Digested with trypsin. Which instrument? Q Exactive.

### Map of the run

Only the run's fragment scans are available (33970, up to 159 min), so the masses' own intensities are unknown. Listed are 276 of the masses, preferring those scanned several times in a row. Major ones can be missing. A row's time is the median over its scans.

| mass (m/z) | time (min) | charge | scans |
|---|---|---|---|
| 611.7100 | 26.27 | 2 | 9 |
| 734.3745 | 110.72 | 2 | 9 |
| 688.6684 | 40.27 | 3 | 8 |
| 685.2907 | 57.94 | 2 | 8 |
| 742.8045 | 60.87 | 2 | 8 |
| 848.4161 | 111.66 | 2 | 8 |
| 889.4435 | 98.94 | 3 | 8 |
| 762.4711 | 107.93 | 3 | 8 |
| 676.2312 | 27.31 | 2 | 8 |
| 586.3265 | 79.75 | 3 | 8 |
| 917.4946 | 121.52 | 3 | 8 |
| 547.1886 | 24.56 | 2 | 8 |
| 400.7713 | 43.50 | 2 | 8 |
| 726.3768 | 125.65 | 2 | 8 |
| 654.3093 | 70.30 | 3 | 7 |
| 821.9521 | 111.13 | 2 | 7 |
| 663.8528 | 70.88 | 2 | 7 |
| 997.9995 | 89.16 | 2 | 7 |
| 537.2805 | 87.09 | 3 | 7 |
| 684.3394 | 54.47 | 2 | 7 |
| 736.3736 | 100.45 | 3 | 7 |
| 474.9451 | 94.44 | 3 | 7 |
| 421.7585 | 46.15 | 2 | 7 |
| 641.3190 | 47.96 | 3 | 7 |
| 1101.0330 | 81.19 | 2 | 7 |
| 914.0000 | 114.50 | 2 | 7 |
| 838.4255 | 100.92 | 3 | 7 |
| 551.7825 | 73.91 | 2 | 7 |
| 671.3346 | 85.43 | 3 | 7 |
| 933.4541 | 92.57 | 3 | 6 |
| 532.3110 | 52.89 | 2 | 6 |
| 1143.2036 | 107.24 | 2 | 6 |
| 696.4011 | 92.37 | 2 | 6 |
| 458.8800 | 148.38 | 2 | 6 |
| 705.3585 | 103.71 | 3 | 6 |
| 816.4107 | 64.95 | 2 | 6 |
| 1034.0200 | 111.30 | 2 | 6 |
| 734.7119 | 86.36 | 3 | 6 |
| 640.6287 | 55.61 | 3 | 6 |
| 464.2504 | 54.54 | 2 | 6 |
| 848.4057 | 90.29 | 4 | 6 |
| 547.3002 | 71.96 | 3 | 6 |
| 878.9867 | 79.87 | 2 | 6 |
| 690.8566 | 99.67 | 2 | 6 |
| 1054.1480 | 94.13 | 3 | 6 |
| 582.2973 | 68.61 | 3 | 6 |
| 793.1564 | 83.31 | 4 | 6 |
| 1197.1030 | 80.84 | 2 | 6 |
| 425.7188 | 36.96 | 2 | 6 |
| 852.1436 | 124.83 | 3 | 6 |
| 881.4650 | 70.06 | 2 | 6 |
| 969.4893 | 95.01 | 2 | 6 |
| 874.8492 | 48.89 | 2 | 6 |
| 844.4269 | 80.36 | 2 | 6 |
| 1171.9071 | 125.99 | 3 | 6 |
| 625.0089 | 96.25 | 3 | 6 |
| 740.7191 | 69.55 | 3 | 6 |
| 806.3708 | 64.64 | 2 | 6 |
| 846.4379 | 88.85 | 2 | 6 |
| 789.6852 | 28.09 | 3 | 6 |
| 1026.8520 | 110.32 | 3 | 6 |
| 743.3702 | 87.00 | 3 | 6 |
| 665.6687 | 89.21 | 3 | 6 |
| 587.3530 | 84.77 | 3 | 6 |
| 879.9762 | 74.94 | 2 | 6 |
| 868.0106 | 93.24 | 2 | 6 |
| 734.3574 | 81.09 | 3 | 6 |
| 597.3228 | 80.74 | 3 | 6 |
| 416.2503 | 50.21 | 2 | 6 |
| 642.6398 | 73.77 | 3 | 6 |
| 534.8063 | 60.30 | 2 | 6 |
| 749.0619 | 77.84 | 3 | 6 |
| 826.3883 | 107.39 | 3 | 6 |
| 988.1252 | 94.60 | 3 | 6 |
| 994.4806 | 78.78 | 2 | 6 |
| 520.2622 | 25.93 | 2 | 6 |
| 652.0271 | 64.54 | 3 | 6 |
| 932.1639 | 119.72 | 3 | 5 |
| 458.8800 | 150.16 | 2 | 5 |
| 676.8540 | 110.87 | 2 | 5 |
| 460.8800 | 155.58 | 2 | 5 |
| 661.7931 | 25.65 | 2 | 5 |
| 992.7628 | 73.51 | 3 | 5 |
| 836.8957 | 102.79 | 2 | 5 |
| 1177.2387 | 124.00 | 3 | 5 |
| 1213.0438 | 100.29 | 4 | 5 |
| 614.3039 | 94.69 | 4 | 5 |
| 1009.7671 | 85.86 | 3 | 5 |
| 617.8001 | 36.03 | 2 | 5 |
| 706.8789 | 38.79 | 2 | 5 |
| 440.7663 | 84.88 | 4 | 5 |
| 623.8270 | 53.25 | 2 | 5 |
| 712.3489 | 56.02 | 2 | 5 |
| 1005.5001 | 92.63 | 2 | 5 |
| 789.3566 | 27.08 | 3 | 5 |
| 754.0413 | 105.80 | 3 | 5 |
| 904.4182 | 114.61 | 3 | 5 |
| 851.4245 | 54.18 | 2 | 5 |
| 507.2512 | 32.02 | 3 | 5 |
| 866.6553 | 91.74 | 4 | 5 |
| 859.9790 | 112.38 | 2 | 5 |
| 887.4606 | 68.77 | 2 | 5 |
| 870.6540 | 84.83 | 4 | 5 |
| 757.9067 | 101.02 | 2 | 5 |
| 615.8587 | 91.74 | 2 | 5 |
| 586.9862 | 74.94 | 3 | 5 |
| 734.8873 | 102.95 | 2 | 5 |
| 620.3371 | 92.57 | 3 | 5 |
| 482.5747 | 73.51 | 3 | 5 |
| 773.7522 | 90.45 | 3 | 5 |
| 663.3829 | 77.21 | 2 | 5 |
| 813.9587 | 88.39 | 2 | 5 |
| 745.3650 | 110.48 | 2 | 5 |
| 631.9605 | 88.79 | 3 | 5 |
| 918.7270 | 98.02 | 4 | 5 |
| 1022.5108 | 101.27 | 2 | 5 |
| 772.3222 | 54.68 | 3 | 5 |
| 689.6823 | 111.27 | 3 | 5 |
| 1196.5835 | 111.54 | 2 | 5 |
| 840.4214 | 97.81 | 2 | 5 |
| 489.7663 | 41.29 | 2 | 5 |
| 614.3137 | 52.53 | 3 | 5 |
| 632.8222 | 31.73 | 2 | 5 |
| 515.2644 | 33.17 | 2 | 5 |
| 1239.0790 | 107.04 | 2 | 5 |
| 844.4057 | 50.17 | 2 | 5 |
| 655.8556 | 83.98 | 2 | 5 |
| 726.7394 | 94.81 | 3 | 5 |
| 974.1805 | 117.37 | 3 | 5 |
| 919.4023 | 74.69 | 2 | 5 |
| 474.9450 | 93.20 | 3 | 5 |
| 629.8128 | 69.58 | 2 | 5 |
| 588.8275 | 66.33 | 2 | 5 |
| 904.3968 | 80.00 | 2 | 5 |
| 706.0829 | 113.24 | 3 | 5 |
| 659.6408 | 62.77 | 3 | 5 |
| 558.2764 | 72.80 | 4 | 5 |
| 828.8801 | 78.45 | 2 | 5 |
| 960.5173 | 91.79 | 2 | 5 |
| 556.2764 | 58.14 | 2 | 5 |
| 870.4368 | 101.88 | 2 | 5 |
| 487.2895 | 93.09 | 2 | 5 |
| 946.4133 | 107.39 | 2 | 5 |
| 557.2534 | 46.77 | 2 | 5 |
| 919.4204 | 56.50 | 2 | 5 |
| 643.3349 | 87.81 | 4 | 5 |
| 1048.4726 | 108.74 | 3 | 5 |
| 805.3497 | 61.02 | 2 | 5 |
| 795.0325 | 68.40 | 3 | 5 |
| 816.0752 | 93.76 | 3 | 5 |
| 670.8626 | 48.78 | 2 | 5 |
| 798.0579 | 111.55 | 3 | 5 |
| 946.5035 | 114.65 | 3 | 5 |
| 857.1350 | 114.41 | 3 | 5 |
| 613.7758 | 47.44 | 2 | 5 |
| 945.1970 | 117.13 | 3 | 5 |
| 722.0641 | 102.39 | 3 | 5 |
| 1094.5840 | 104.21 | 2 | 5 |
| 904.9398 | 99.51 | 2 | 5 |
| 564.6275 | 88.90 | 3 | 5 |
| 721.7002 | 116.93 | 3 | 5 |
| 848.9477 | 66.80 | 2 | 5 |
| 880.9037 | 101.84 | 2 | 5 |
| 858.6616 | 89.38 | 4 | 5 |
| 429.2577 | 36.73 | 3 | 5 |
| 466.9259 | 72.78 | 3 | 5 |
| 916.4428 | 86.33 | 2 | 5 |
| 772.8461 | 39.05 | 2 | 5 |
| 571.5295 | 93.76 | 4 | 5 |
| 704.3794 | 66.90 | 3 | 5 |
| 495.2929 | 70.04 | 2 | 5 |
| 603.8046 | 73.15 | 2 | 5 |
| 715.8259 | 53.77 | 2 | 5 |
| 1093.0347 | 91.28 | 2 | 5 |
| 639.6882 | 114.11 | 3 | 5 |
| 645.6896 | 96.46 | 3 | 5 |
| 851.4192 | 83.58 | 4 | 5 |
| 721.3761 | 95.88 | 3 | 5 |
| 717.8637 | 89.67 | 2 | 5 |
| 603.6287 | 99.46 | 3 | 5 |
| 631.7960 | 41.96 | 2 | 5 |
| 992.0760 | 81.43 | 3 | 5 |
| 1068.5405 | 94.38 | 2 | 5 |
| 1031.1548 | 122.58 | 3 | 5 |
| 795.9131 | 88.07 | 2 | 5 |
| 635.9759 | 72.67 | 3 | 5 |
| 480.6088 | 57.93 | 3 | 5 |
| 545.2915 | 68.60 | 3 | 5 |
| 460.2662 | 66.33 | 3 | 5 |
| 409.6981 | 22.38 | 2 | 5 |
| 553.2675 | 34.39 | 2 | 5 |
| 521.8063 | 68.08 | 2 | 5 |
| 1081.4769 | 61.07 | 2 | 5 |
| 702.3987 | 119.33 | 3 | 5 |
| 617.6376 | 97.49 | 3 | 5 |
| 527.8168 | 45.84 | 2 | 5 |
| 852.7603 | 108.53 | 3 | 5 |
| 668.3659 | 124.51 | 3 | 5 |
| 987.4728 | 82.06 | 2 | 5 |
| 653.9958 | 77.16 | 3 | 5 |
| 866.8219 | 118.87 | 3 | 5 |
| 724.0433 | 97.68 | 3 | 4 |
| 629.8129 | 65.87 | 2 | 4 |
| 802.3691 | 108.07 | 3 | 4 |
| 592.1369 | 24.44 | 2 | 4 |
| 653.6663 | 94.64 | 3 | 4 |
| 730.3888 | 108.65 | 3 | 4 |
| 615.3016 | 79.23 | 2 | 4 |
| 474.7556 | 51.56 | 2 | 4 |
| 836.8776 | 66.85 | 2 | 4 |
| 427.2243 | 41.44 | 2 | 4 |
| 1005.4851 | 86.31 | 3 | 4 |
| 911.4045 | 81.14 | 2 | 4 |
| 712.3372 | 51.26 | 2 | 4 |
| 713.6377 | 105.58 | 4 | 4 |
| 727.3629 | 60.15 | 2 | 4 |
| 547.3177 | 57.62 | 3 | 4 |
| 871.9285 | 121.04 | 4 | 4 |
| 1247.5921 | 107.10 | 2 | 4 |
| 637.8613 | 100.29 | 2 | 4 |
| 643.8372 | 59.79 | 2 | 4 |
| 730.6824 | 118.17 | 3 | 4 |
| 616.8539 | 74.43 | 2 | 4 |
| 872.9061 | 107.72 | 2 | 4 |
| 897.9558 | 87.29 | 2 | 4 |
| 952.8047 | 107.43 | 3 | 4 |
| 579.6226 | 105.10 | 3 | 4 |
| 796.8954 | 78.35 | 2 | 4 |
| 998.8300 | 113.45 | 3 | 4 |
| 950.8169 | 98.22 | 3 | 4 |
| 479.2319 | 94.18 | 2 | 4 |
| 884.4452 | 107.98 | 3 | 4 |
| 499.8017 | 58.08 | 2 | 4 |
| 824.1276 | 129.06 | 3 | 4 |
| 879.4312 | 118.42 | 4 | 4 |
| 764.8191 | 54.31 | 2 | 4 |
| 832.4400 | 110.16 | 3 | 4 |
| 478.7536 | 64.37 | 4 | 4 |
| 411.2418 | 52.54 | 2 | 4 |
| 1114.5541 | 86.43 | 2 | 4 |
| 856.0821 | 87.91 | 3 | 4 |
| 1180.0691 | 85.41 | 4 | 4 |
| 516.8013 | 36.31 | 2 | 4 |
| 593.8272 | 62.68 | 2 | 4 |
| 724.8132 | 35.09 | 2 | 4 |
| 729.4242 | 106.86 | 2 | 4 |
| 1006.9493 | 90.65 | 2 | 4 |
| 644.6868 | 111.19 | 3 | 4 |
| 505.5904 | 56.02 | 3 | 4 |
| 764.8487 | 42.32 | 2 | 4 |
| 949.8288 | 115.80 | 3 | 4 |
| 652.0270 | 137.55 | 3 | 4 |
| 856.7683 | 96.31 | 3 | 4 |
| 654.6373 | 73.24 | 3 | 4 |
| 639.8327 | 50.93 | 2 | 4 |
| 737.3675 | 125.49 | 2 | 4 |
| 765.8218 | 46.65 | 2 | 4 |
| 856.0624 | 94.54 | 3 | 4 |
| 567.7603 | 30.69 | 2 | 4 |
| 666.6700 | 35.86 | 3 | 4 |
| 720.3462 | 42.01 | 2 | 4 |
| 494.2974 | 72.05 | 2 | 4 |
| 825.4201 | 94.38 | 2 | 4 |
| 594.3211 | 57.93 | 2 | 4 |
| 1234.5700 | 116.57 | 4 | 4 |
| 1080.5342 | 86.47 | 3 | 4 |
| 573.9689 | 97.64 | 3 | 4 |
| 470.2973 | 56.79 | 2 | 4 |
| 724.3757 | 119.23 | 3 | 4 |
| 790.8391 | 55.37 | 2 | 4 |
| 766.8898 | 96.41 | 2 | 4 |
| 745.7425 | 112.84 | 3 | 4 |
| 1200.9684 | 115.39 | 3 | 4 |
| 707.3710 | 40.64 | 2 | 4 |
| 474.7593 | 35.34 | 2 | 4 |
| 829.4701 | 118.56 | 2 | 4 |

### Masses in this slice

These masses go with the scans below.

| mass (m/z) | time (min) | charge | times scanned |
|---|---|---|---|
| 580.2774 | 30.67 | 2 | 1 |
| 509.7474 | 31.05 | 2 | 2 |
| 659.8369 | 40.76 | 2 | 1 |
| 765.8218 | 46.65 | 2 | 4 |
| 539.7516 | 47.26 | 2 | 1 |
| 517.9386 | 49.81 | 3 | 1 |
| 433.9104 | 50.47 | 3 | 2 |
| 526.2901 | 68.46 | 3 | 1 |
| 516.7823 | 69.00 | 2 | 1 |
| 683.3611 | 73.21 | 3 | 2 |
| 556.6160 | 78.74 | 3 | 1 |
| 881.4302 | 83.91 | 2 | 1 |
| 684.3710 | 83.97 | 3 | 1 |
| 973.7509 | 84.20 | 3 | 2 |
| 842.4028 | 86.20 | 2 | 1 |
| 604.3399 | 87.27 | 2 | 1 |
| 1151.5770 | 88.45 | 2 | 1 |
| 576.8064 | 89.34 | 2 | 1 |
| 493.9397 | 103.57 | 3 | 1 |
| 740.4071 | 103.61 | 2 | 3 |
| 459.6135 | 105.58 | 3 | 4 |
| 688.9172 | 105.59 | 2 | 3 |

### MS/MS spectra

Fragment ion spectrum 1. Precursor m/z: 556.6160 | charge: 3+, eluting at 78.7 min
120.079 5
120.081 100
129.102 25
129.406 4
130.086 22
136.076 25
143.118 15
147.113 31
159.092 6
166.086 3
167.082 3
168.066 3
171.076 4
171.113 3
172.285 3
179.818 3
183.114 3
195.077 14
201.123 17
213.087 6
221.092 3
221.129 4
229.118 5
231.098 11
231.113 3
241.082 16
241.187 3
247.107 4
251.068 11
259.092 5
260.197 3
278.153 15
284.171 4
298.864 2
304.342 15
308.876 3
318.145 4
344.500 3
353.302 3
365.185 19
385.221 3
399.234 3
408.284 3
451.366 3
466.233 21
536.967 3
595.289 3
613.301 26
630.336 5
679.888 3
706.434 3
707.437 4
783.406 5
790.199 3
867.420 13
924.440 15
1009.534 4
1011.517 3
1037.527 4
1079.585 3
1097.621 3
Annotated peaks:
147.113 y1 +K
278.153 y2 +M
365.185 y3 +S
466.233 y4 +T
613.301 y5 +F
783.406 y7 +GL
1011.517 y9 +LD
259.092 b2 +EE
129.102 y1-H2O
130.086 y1-NH3
595.289 y5-H2O
241.082 b2-H2O
867.420 b7-H2O
924.440 b8-H2O
1037.527 b9-H2O
231.098 a2
143.118 internal-GL-CO
171.113 internal-GL
201.123 internal-LD-CO
229.118 internal-LD
385.221 internal-RLD
399.234 internal-IER
120.081 imm. F
Candidate peptides:
1) EEIERLDGLFTSMK | 99%

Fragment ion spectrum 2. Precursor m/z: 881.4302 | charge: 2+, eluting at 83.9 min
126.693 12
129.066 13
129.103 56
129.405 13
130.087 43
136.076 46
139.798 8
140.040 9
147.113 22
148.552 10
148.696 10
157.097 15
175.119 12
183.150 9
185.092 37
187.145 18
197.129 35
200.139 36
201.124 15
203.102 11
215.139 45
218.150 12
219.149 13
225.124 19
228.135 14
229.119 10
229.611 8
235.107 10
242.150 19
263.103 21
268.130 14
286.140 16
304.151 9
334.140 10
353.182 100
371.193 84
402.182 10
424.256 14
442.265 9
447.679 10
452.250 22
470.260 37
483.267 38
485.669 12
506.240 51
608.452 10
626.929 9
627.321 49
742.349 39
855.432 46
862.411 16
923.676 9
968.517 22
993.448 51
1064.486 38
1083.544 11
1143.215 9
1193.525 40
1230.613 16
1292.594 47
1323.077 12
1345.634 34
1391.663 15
Annotated peaks:
147.113 y1 +K
218.150 y2 +A
506.240 y4 +C(+57.02)Q
862.411 y7 +ENI
993.448 y8 +M
1064.486 y9 +A
1193.525 y10 +E
1292.594 y11 +V
1391.663 y12 +V
371.193 b3 +ELQ
470.260 b4 +V
129.103 y1-H2O
130.087 y1-NH3
200.139 y2-H2O
201.124 y2-NH3
225.124 b2-H2O
353.182 b3-H2O
452.250 b4-H2O
215.139 a2
442.265 a4
228.135 internal-QV
229.119 internal-VE
242.150 internal-LQ
402.182 internal-IC(+57.02)Q
Candidate peptides:
1) ELQVVEAMENIC(+57.02)QAK | 99%

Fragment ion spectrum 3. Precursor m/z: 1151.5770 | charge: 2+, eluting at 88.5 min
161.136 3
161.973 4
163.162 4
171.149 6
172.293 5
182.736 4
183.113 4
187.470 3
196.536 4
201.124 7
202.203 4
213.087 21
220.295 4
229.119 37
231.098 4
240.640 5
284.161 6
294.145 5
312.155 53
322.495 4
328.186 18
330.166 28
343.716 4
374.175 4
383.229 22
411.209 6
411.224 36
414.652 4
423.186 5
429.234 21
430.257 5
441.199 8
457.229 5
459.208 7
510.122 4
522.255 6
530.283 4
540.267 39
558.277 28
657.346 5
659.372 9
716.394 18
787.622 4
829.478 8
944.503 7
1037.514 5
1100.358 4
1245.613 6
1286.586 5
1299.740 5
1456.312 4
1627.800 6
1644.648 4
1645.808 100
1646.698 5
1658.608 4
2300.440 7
Annotated peaks:
659.372 y6
716.394 y7 +G
829.478 y8 +I
944.503 y9 +D
1245.613 y11 +WD
1645.808 y15
231.098 b2 +ET
330.166 b3 +V
429.234 b4 +V
558.277 b5 +E
657.346 b6 +V
1627.800 y15-H2O
213.087 b2-H2O
312.155 b3-H2O
411.224 b4-H2O
540.267 b5-H2O
530.283 a5
183.113 internal-TV-H2O
201.124 internal-TV
229.119 internal-VE
328.186 internal-VVE
Candidate peptides:
1) ETVVEVPTTTWDDIGGLENVK | 99%

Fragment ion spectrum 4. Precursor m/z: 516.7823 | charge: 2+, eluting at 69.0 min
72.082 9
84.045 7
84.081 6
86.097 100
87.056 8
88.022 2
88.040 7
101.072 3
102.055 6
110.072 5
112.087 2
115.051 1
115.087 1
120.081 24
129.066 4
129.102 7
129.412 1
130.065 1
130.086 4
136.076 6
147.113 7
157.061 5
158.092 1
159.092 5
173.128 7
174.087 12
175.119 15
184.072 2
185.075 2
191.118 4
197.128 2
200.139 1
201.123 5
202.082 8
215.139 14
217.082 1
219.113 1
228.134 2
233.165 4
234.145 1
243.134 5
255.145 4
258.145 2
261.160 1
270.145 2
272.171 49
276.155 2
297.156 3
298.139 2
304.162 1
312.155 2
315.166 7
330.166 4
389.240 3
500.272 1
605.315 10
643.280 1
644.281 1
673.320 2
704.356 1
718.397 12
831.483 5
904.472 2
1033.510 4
Annotated peaks:
147.113 y1 +K
276.155 y2 +E
389.240 y3 +L
605.315 y5 +SE
718.397 y6 +L
831.483 y7 +L
202.082 b2 +NS
315.166 b3 +L
129.102 y1-H2O
130.086 y1-NH3
258.145 y2-H2O
500.272 y4-H2O
184.072 b2-H2O
297.156 b3-H2O
298.139 b3-NH3
87.056 a1
174.087 a2
173.128 internal-SL-CO
201.123 internal-SL
215.139 internal-EL-CO
217.082 internal-SE
243.134 internal-EL
312.155 internal-LSE-H2O
330.166 internal-LSE
84.045 imm. E-H2O
84.081 imm. K-NH3
86.097 imm. L/I
102.055 imm. E
Candidate peptides:
1) NSLLSELEK | 99%

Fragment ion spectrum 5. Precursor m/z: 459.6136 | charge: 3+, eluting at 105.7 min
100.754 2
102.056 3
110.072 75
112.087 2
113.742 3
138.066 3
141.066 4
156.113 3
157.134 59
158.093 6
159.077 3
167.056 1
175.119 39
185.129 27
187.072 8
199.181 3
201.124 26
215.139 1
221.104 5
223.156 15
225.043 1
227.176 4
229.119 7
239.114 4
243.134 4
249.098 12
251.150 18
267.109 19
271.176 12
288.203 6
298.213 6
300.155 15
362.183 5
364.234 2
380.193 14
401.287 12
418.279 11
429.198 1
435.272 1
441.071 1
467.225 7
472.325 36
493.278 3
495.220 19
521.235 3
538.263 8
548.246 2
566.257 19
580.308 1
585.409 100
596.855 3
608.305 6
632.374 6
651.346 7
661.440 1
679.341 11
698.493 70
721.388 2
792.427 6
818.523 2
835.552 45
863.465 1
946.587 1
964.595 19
Annotated peaks:
175.119 y1 +R
288.203 y2 +L
401.287 y3 +L
472.325 y4 +A
585.409 y5 +L
698.493 y6 +I
835.552 y7 +H
418.279 y7++
964.595 y8 +E
596.855 y10++ +DL
632.374 y11++ +A
185.129 b2 +IA
300.155 b3 +D
679.341 b6 +LEH
792.427 b7 +I
158.093 y1-NH3
271.176 y2-NH3
818.523 y7-NH3
946.587 y8-H2O
157.134 a2
651.346 a6
159.077 internal-AD-CO
187.072 internal-AD
199.181 internal-IL-CO
201.124 internal-DL-CO
215.139 internal-LE-CO
223.156 internal-HI-CO
227.176 internal-IL
229.119 internal-DL
239.114 internal-EH-CO
243.134 internal-LE
249.098 internal-EH-H2O
251.150 internal-HI
267.109 internal-EH
298.213 internal-ILA
362.183 internal-LEH-H2O
364.234 internal-HIL
380.193 internal-LEH
429.198 internal-ADLE
435.272 internal-HILA
493.278 internal-LEHI
495.220 internal-DLEH
102.056 imm. E
110.072 imm. H
112.087 imm. R-NH3
Candidate peptides:
1) IADLEHILALLR | 99%

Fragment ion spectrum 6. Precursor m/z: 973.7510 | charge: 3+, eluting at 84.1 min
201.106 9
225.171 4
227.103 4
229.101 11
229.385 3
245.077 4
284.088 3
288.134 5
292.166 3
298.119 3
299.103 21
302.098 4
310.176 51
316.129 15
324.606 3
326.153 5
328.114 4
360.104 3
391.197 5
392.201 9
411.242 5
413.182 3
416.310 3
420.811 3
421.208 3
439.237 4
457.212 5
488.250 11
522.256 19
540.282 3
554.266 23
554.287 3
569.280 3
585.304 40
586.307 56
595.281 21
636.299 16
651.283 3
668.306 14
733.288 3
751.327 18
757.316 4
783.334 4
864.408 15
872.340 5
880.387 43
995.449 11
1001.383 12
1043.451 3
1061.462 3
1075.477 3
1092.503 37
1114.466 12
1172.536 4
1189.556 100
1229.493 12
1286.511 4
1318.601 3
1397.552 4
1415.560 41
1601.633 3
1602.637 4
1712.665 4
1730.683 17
Annotated peaks:
310.176 y2 +YK
522.256 y4 +PD
636.299 y5 +N
751.327 y6 +D
864.408 y7 +I
995.449 y8 +M
1092.503 y9 +P
1189.556 y10 +P
595.281 y10++
1318.601 y11 +E
757.316 b6
872.340 b7 +D
1001.383 b8 +E
1114.466 b9 +I
1229.493 b10 +D
1286.511 b11 +G
1415.560 b12 +E
1601.633 b13 +W
1730.683 b14 +E
292.166 y2-H2O
1075.477 y9-NH3
1172.536 y10-NH3
651.283 y11-NH3++
1397.552 b12-H2O
1712.665 b14-H2O
201.106 internal-PM-CO
227.103 internal-EP
229.101 internal-PM
245.077 internal-DE
284.088 internal-DGE-H2O
288.134 internal-EW-CO
298.119 internal-EW-H2O
302.098 internal-DGE
316.129 internal-EW
326.153 internal-PPM
328.114 internal-PDD
360.104 internal-DDE
413.182 internal-WEP
439.237 internal-PPMI
457.212 internal-PMID
554.266 internal-PPMID
668.306 internal-PPMIDN
1602.637 b13 M+1
Candidate peptides:
1) KPDDWDDEIDGEWEPPMIDNPDYK | 99%

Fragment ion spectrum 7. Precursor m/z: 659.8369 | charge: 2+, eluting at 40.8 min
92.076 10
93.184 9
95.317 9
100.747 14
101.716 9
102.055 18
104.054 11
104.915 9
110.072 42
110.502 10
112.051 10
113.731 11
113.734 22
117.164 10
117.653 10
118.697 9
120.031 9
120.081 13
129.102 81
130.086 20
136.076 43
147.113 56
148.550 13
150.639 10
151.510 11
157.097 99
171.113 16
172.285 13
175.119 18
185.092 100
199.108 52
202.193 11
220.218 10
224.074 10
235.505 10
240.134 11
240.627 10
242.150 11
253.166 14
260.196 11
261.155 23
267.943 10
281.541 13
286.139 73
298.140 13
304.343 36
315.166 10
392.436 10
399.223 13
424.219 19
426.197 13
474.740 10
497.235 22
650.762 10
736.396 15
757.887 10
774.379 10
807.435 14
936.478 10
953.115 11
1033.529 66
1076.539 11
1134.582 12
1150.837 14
Annotated peaks:
147.113 y1 +K
261.155 y2 +N
424.219 y3 +Y
736.396 y6 +QAI
807.435 y7 +A
936.478 y8 +E
1033.529 y9 +P
1134.582 y10 +T
185.092 b2 +SP
286.139 b3 +T
129.102 y1-H2O
130.086 y1-NH3
157.097 a2
171.113 internal-PT-CO
199.108 internal-PT
298.140 internal-PEA
426.197 internal-PEAQ
497.235 internal-PEAQA
102.055 imm. E
136.076 imm. Y
Candidate peptides:
1) SPTPEAQAIYNK | 99%

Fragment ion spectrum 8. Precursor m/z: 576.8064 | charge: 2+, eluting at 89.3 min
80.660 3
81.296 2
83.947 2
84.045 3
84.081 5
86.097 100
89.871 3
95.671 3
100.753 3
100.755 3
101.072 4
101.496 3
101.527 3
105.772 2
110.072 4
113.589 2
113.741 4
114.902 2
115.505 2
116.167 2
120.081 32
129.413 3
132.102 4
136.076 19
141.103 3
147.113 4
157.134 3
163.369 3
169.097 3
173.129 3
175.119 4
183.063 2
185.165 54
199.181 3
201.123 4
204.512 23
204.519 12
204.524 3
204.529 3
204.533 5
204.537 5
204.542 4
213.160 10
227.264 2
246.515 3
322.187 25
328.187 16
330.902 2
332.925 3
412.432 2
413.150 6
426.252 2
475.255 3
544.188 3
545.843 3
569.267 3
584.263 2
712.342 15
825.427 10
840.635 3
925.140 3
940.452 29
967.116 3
Annotated peaks:
175.119 y1 +R
825.427 y7
940.452 y8 +D
213.160 b2 +LV
328.187 b3 +D
475.255 b4 +F
185.165 a2
86.097 imm. L/I
120.081 imm. F
Candidate peptides:
1) LVDFFGALDR | 25%

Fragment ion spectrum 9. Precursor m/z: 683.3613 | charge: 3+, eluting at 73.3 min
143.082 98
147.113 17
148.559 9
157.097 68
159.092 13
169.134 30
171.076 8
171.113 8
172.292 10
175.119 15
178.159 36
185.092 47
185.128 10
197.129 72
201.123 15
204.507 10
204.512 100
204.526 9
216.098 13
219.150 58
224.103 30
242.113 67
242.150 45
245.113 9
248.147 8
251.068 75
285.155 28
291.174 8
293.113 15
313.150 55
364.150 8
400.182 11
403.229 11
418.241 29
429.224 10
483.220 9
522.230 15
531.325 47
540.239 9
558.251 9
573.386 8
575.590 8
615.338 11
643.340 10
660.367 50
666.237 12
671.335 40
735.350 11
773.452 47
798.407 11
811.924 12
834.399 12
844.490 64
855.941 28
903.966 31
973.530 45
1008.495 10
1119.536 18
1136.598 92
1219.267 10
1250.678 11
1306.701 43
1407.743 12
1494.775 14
Annotated peaks:
147.113 y1 +K
418.241 y3 +RD
531.325 y4 +L
660.367 y5 +E
773.452 y6 +L
844.490 y7 +A
973.530 y8 +E
1136.598 y9 +Y
1306.701 y11 +GI
1407.743 y12 +T
1494.775 y13 +S
811.924 y15++ +GA
903.966 y17++ +PS
143.082 b2 +AA
242.150 b3 +V
245.113 y2-NH3
643.340 y5-NH3
216.098 internal-SGA
224.103 internal-PSG-H2O
242.113 internal-PSG
313.150 internal-PSGA
364.150 internal-YEA
400.182 internal-PSGAS
Candidate peptides:
1) AAVPSGASTGIYEALELRDK | 99%

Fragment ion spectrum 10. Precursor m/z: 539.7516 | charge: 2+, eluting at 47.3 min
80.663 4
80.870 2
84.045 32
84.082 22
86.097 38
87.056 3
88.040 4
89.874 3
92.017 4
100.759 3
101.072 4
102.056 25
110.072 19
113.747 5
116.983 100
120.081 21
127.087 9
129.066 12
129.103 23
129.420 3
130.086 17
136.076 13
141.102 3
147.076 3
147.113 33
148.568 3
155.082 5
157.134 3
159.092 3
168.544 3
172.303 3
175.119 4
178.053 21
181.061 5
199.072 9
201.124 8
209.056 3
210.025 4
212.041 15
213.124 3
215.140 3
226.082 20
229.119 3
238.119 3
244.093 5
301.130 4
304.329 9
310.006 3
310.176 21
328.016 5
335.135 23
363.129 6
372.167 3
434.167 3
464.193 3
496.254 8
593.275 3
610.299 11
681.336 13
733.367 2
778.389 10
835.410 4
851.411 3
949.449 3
Annotated peaks:
147.113 y1 +K
310.176 y2 +Y
496.254 y3 +W
610.299 y4 +N
681.336 y5 +A
778.389 y6 +P
835.410 y7 +G
949.449 y8 +N
244.093 b2 +EN
129.103 y1-H2O
130.086 y1-NH3
593.275 y4-NH3
226.082 b2-H2O
102.056 a1
372.167 internal-ANW
464.193 internal-NWY
84.045 imm. E-H2O
84.082 imm. K-NH3
87.056 imm. N
136.076 imm. Y
159.092 imm. W
Candidate peptides:
1) ENGPANWYK | 99%

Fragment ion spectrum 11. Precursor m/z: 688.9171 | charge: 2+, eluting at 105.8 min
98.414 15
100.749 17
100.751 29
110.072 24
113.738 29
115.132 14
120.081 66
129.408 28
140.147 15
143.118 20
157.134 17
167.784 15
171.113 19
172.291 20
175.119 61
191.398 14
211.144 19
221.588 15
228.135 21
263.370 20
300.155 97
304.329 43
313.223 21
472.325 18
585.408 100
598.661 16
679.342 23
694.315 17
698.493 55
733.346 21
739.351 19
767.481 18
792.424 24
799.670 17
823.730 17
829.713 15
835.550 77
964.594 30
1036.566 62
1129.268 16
The same neutral mass as scan 5, at another charge and at about the same time. Shared peaks include scan 5's b6, b7, y1, y4, y5, y6, y7 and y8.
Annotated peaks:
175.119 y1 +R
472.325 y4 +ALL
585.408 y5 +L
698.493 y6 +I
835.550 y7 +H
964.594 y8 +E
300.155 b3 +IAD
679.342 b6 +LEH
792.424 b7 +I
157.134 a2
110.072 imm. H
Candidate peptides:
1) IADLEHILALLR | 99%

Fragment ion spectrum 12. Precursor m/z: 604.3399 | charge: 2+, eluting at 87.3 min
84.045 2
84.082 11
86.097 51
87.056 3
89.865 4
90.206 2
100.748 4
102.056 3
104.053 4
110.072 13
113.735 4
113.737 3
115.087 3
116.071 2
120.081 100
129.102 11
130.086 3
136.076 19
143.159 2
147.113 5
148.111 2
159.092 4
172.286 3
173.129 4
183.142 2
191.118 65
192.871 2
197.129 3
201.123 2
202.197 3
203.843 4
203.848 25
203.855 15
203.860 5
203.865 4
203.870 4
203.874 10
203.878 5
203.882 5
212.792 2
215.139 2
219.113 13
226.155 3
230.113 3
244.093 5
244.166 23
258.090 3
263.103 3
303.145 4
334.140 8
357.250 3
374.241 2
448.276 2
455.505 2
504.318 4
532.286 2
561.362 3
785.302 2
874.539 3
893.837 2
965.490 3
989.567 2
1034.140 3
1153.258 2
Annotated peaks:
147.113 y1 +K
244.166 y2 +P
357.250 y3 +L
504.318 y4 +F
874.539 y8
989.567 y9 +D
219.113 b2 +AF
334.140 b3 +D
129.102 y1-H2O
130.086 y1-NH3
226.155 y2-H2O
191.118 a2
173.129 internal-SI-CO
201.123 internal-SI
263.103 internal-FD
374.241 internal-ILF
84.082 imm. K-NH3
86.097 imm. L/I
120.081 imm. F
Candidate peptides:
1) AFDGSILFLPK | 99%

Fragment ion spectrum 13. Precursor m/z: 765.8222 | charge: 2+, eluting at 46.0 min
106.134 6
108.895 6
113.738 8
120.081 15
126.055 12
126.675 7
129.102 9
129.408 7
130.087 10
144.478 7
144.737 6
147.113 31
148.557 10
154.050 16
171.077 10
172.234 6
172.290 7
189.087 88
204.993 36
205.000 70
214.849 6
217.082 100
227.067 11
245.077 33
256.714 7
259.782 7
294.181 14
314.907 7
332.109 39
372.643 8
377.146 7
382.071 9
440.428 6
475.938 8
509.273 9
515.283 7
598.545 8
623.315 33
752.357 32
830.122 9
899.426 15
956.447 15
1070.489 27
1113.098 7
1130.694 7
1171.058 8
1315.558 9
Annotated peaks:
147.113 y1 +K
294.181 y2 +F
509.273 y4 +SQ
623.315 y5 +N
752.357 y6 +E
899.426 y7 +F
956.447 y8 +G
1070.489 y9 +N
217.082 b2 +SE
332.109 b3 +D
129.102 y1-H2O
130.087 y1-NH3
189.087 a2
227.067 internal-ED-H2O
245.077 internal-ED
120.081 imm. F
Candidate peptides:
1) SEDENGFENSQFK | 99%

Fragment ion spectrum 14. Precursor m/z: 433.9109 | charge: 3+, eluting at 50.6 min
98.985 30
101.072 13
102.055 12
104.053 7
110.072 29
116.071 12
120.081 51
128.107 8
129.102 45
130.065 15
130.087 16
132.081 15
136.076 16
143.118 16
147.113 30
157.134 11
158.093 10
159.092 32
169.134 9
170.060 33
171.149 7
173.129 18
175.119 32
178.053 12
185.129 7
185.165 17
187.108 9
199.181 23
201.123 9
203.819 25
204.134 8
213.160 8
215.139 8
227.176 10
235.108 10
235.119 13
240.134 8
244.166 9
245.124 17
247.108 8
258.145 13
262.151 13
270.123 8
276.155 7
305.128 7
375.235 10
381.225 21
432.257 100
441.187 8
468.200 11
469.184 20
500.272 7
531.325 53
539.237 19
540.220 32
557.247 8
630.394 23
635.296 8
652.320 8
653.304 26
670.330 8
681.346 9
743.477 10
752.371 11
Annotated peaks:
175.119 y1 +R
262.151 y2 +S
375.235 y3 +I
432.257 y4 +G
531.325 y5 +V
630.394 y6 +V
743.477 y7 +L
557.247 b5
670.330 b6 +L
158.093 y1-NH3
245.124 y2-NH3
468.200 b4-H2O
469.184 b4-NH3
539.237 b5-H2O
540.220 b5-NH3
270.123 b5-H2O++
652.320 b6-H2O
653.304 b6-NH3
752.371 b7-NH3
101.072 a1
157.134 internal-AL-CO
173.129 internal-IS-CO
185.129 internal-AL
185.165 internal-LV-CO
201.123 internal-IS
213.160 internal-LV
240.134 internal-GIS-H2O
258.145 internal-GIS
110.072 imm. H
136.076 imm. Y
Candidate peptides:
1) QYGHALVVGISR | 99%

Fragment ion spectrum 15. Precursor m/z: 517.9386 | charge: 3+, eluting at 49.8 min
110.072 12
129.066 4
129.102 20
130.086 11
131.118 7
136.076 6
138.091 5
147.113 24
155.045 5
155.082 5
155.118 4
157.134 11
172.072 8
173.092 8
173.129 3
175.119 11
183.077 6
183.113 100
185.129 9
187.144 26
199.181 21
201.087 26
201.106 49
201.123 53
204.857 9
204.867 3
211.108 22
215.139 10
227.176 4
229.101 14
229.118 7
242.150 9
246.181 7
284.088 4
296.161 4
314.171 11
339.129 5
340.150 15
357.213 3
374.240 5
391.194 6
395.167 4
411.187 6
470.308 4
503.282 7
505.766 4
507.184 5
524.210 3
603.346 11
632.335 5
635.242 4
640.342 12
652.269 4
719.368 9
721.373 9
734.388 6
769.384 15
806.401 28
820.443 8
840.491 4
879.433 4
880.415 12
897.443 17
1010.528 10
Annotated peaks:
147.113 y1 +K
246.181 y2 +V
374.240 y3 +Q
503.282 y4 +E
640.342 y5 +H
769.384 y6 +E
897.443 y7 +Q
1010.528 y8 +I
505.766 y8++
229.118 b2 +EV
129.102 y1-H2O
130.086 y1-NH3
357.213 y3-NH3
879.433 y7-H2O
880.415 y7-NH3
211.108 b2-H2O
340.150 b3-H2O
411.187 b4-H2O
201.123 a2
296.161 internal-EAL-H2O
314.171 internal-EAL
395.167 internal-QEH
524.210 internal-QEHE
110.072 imm. H
Candidate peptides:
1) EVEALIQEHEQVK | 99%

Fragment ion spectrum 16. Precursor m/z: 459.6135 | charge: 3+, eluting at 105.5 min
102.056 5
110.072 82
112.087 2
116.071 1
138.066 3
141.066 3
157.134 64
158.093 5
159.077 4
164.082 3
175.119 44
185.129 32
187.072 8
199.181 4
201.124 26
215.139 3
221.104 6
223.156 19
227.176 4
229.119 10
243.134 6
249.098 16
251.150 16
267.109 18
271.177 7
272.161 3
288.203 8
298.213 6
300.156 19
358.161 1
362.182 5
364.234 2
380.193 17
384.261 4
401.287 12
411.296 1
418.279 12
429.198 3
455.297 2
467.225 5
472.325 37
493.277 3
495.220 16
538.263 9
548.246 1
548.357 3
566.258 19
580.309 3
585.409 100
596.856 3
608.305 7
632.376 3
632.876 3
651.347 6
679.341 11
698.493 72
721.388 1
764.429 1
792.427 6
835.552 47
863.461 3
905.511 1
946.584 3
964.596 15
Same precursor as scan 5 and at about the same time. Shared peaks include scan 5's y4, y5, y6, y7, y7++, y8, y10++ and y11++.
Annotated peaks:
175.119 y1 +R
288.203 y2 +L
401.287 y3 +L
472.325 y4 +A
585.409 y5 +L
698.493 y6 +I
835.552 y7 +H
418.279 y7++
964.596 y8 +E
596.856 y10++ +DL
632.376 y11++ +A
185.129 b2 +IA
300.156 b3 +D
679.341 b6 +LEH
792.427 b7 +I
905.511 b8 +L
158.093 y1-NH3
271.177 y2-NH3
384.261 y3-NH3
455.297 y4-NH3
946.584 y8-H2O
157.134 a2
272.161 a3
651.347 a6
764.429 a7
159.077 internal-AD-CO
187.072 internal-AD
199.181 internal-IL-CO
201.124 internal-DL-CO
215.139 internal-LE-CO
223.156 internal-HI-CO
227.176 internal-IL
229.119 internal-DL
243.134 internal-LE
249.098 internal-EH-H2O
251.150 internal-HI
267.109 internal-EH
298.213 internal-ILA
358.161 internal-DLE
362.182 internal-LEH-H2O
364.234 internal-HIL
380.193 internal-LEH
411.296 internal-ILAL
429.198 internal-ADLE
493.277 internal-LEHI
495.220 internal-DLEH
102.056 imm. E
110.072 imm. H
112.087 imm. R-NH3
632.876 y11++ M+1
Candidate peptides:
1) IADLEHILALLR | 99%

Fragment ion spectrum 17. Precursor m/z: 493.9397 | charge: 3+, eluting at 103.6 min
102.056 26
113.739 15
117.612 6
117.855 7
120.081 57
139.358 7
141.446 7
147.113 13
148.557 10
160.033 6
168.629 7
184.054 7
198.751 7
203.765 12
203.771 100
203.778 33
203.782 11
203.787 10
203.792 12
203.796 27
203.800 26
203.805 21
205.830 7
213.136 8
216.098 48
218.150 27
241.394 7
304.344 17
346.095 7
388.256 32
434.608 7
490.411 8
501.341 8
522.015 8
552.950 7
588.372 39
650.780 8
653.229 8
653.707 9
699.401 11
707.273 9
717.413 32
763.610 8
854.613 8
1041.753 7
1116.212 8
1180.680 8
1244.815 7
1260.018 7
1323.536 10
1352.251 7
Annotated peaks:
147.113 y1 +K
218.150 y2 +A
388.256 y4 +GL
501.341 y5 +I
588.372 y6 +S
717.413 y7 +E
216.098 b2 +TN
699.401 y7-H2O
102.056 imm. E
120.081 imm. F
Candidate peptides:
1) TNISSFLESIGLAK | 99%

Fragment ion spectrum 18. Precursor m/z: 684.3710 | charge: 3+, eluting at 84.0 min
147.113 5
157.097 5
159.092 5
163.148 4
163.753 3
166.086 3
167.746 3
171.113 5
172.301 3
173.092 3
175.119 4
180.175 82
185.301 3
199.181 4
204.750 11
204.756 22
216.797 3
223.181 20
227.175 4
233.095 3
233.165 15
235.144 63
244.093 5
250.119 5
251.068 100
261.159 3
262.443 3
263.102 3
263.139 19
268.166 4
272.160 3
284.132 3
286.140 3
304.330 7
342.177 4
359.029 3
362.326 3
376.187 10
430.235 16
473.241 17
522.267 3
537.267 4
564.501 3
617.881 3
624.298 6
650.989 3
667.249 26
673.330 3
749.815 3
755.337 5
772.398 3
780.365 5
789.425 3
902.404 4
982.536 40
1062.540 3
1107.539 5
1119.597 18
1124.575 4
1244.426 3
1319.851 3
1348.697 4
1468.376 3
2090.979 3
Annotated peaks:
175.119 y1 +R
673.330 y5
772.398 y6 +V
982.536 y8 +PL
1119.597 y9 +H
263.139 b2 +YV
235.144 a2
272.160 internal-VAT
286.140 internal-GVE
Candidate peptides:
1) YVATLGVEVHPLVFYTSR | 90%

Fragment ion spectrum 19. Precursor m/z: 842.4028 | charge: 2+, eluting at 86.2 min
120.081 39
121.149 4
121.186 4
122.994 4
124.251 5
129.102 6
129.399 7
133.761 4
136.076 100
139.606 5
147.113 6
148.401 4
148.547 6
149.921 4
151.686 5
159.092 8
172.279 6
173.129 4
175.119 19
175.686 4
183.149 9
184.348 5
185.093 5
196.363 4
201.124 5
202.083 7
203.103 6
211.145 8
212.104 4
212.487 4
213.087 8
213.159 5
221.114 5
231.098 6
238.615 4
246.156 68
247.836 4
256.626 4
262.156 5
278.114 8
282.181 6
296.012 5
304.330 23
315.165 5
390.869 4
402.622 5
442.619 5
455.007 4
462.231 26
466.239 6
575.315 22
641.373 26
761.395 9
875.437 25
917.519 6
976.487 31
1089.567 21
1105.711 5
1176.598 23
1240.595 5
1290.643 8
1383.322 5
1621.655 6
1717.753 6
Annotated peaks:
175.119 y1 +R
246.156 y2 +A
462.231 y4 +TD
575.315 y5 +L
761.395 y6 +W
875.437 y7 +N
976.487 y8 +T
1089.567 y9 +L
1176.598 y10 +S
1290.643 y11 +N
231.098 b2 +ET
213.087 b2-H2O
203.103 a2
173.129 internal-SL-CO
201.124 internal-SL
202.083 internal-NS
278.114 internal-YN
315.165 internal-NSL
136.076 imm. Y
159.092 imm. W
Candidate peptides:
1) ETYNSLTNWLTDAR | 99%

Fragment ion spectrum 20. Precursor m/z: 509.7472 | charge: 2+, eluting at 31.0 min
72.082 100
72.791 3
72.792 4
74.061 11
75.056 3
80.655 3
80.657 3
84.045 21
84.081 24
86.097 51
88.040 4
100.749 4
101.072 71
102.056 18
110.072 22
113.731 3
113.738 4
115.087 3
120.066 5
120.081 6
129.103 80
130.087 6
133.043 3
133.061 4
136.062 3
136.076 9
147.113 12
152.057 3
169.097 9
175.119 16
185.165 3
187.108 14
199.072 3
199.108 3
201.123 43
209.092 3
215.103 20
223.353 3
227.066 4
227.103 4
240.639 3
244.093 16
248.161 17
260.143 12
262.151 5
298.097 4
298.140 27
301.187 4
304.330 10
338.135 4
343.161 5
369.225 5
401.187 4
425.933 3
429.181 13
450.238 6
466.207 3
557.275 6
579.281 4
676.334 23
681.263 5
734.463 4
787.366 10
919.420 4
Annotated peaks:
120.066 y1 +T
248.161 y2 +K
450.238 y4 +AM
579.281 y5 +E
676.334 y6 +P
919.420 y8 +DQ
215.103 b2 +VD
343.161 b3 +Q
102.056 y1-H2O
787.366 y7-NH3
187.108 a2
298.140 internal-PEA
429.181 internal-PEAM
557.275 internal-PEAMK
72.082 imm. V
74.061 imm. T
84.045 imm. E-H2O
84.081 imm. K-NH3
88.040 imm. D
101.072 imm. Q
Candidate peptides:
1) VDQPEAMKT | 99%

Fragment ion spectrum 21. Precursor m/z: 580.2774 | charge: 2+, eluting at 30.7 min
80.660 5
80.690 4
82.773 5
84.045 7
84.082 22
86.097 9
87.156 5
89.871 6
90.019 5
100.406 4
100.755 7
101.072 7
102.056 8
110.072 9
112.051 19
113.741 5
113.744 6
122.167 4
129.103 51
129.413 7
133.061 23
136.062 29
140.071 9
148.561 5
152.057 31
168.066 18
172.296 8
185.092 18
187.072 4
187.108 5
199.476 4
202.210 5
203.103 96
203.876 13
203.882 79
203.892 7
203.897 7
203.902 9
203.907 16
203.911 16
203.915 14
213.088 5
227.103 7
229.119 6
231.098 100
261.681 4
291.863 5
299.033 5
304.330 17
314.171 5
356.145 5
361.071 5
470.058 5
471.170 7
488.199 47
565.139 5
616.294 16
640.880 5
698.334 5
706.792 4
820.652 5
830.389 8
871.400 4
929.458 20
Annotated peaks:
133.061 y1 +N
488.199 y4 +PEE
616.294 y5 +K
830.389 y7 +DV
929.458 y8 +V
231.098 b2 +TE
471.170 y4-NH3
698.334 y6-NH3
213.088 b2-H2O
203.103 a2
314.171 internal-VDV
356.145 internal-PEE
84.045 imm. E-H2O
84.082 imm. K-NH3
102.056 imm. E
Candidate peptides:
1) TEVDVKPEEN | 99%

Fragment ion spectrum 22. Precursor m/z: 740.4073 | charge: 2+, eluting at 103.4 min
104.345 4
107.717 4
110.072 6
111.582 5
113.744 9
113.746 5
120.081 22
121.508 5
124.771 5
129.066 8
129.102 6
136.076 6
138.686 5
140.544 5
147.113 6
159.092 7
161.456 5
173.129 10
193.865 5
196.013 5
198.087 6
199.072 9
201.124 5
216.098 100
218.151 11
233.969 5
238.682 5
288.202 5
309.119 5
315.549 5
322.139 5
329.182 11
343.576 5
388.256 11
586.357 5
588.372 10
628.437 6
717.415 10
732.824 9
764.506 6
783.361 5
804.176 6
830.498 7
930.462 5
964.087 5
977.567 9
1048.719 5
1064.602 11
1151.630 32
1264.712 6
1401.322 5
Same neutral mass as scan 17, at another charge and at about the same time. Shared peaks include that scan's b2, y1, y2, y4, y6 and y7.
Annotated peaks:
147.113 y1 +K
218.151 y2 +A
388.256 y4 +GL
588.372 y6 +SI
717.415 y7 +E
830.498 y8 +L
977.567 y9 +F
1064.602 y10 +S
1151.630 y11 +S
1264.712 y12 +I
216.098 b2 +TN
329.182 b3 +I
129.102 y1-H2O
201.124 y2-NH3
198.087 b2-H2O
199.072 b2-NH3
322.139 internal-SSF
120.081 imm. F
Candidate peptides:
1) TNISSFLESIGLAK | 99%

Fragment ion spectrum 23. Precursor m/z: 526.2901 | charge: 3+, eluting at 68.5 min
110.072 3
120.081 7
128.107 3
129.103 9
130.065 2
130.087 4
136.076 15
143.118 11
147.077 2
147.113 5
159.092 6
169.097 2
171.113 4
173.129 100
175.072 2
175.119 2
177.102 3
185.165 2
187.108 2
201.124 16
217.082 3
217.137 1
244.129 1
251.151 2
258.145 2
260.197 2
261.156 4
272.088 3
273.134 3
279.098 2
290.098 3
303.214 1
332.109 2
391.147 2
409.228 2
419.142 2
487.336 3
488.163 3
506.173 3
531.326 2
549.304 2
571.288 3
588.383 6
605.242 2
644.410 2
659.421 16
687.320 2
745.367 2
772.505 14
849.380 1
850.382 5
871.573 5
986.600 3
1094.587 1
Annotated peaks:
147.113 y1 +K
303.214 y2 +R
487.336 y4 +AL
588.383 y5 +T
659.421 y6 +A
772.505 y7 +I
871.573 y8 +V
986.600 y9 +D
201.124 b2 +SL
129.103 y1-H2O
130.087 y1-NH3
173.129 a2
147.077 internal-SS-CO
175.072 internal-SS
217.082 internal-DT
244.129 internal-ATA
272.088 internal-SSD-H2O
290.098 internal-SSD
332.109 internal-DTD
391.147 internal-SSDT
419.142 internal-SDTD
Candidate peptides:
1) SLSSDTDVIATALRK | 99%

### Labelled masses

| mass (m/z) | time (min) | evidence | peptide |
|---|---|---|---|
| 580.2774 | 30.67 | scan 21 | TEVDVKPEEN |
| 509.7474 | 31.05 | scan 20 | VDQPEAMKT |
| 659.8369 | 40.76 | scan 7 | SPTPEAQAIYNK |
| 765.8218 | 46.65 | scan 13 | SEDENGFENSQFK |
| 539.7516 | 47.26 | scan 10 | ENGPANWYK |
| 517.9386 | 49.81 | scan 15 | EVEALIQEHEQVK |
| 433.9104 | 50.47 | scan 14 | QYGHALVVGISR |
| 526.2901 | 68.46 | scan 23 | SLSSDTDVIATALRK |
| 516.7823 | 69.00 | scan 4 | NSLLSELEK |
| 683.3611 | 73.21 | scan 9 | AAVPSGASTGIYEALELRDK |
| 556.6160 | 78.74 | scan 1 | EEIERLDGLFTSMK |
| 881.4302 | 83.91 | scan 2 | ELQVVEAMENIC(+57.02)QAK |
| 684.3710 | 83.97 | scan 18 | YVATLGVEVHPLVFYTSR |
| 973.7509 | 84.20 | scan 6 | KPDDWDDEIDGEWEPPMIDNPDYK |
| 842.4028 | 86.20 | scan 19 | ETYNSLTNWLTDAR |
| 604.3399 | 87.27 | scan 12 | AFDGSILFLPK |
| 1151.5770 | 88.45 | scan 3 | ETVVEVPTTTWDDIGGLENVK |
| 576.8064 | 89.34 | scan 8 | LVDFFGALDR (only a guess) |
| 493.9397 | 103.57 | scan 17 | TNISSFLESIGLAK |
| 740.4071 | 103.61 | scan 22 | TNISSFLESIGLAK |
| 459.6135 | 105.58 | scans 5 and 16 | IADLEHILALLR |
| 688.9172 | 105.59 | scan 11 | IADLEHILALLR |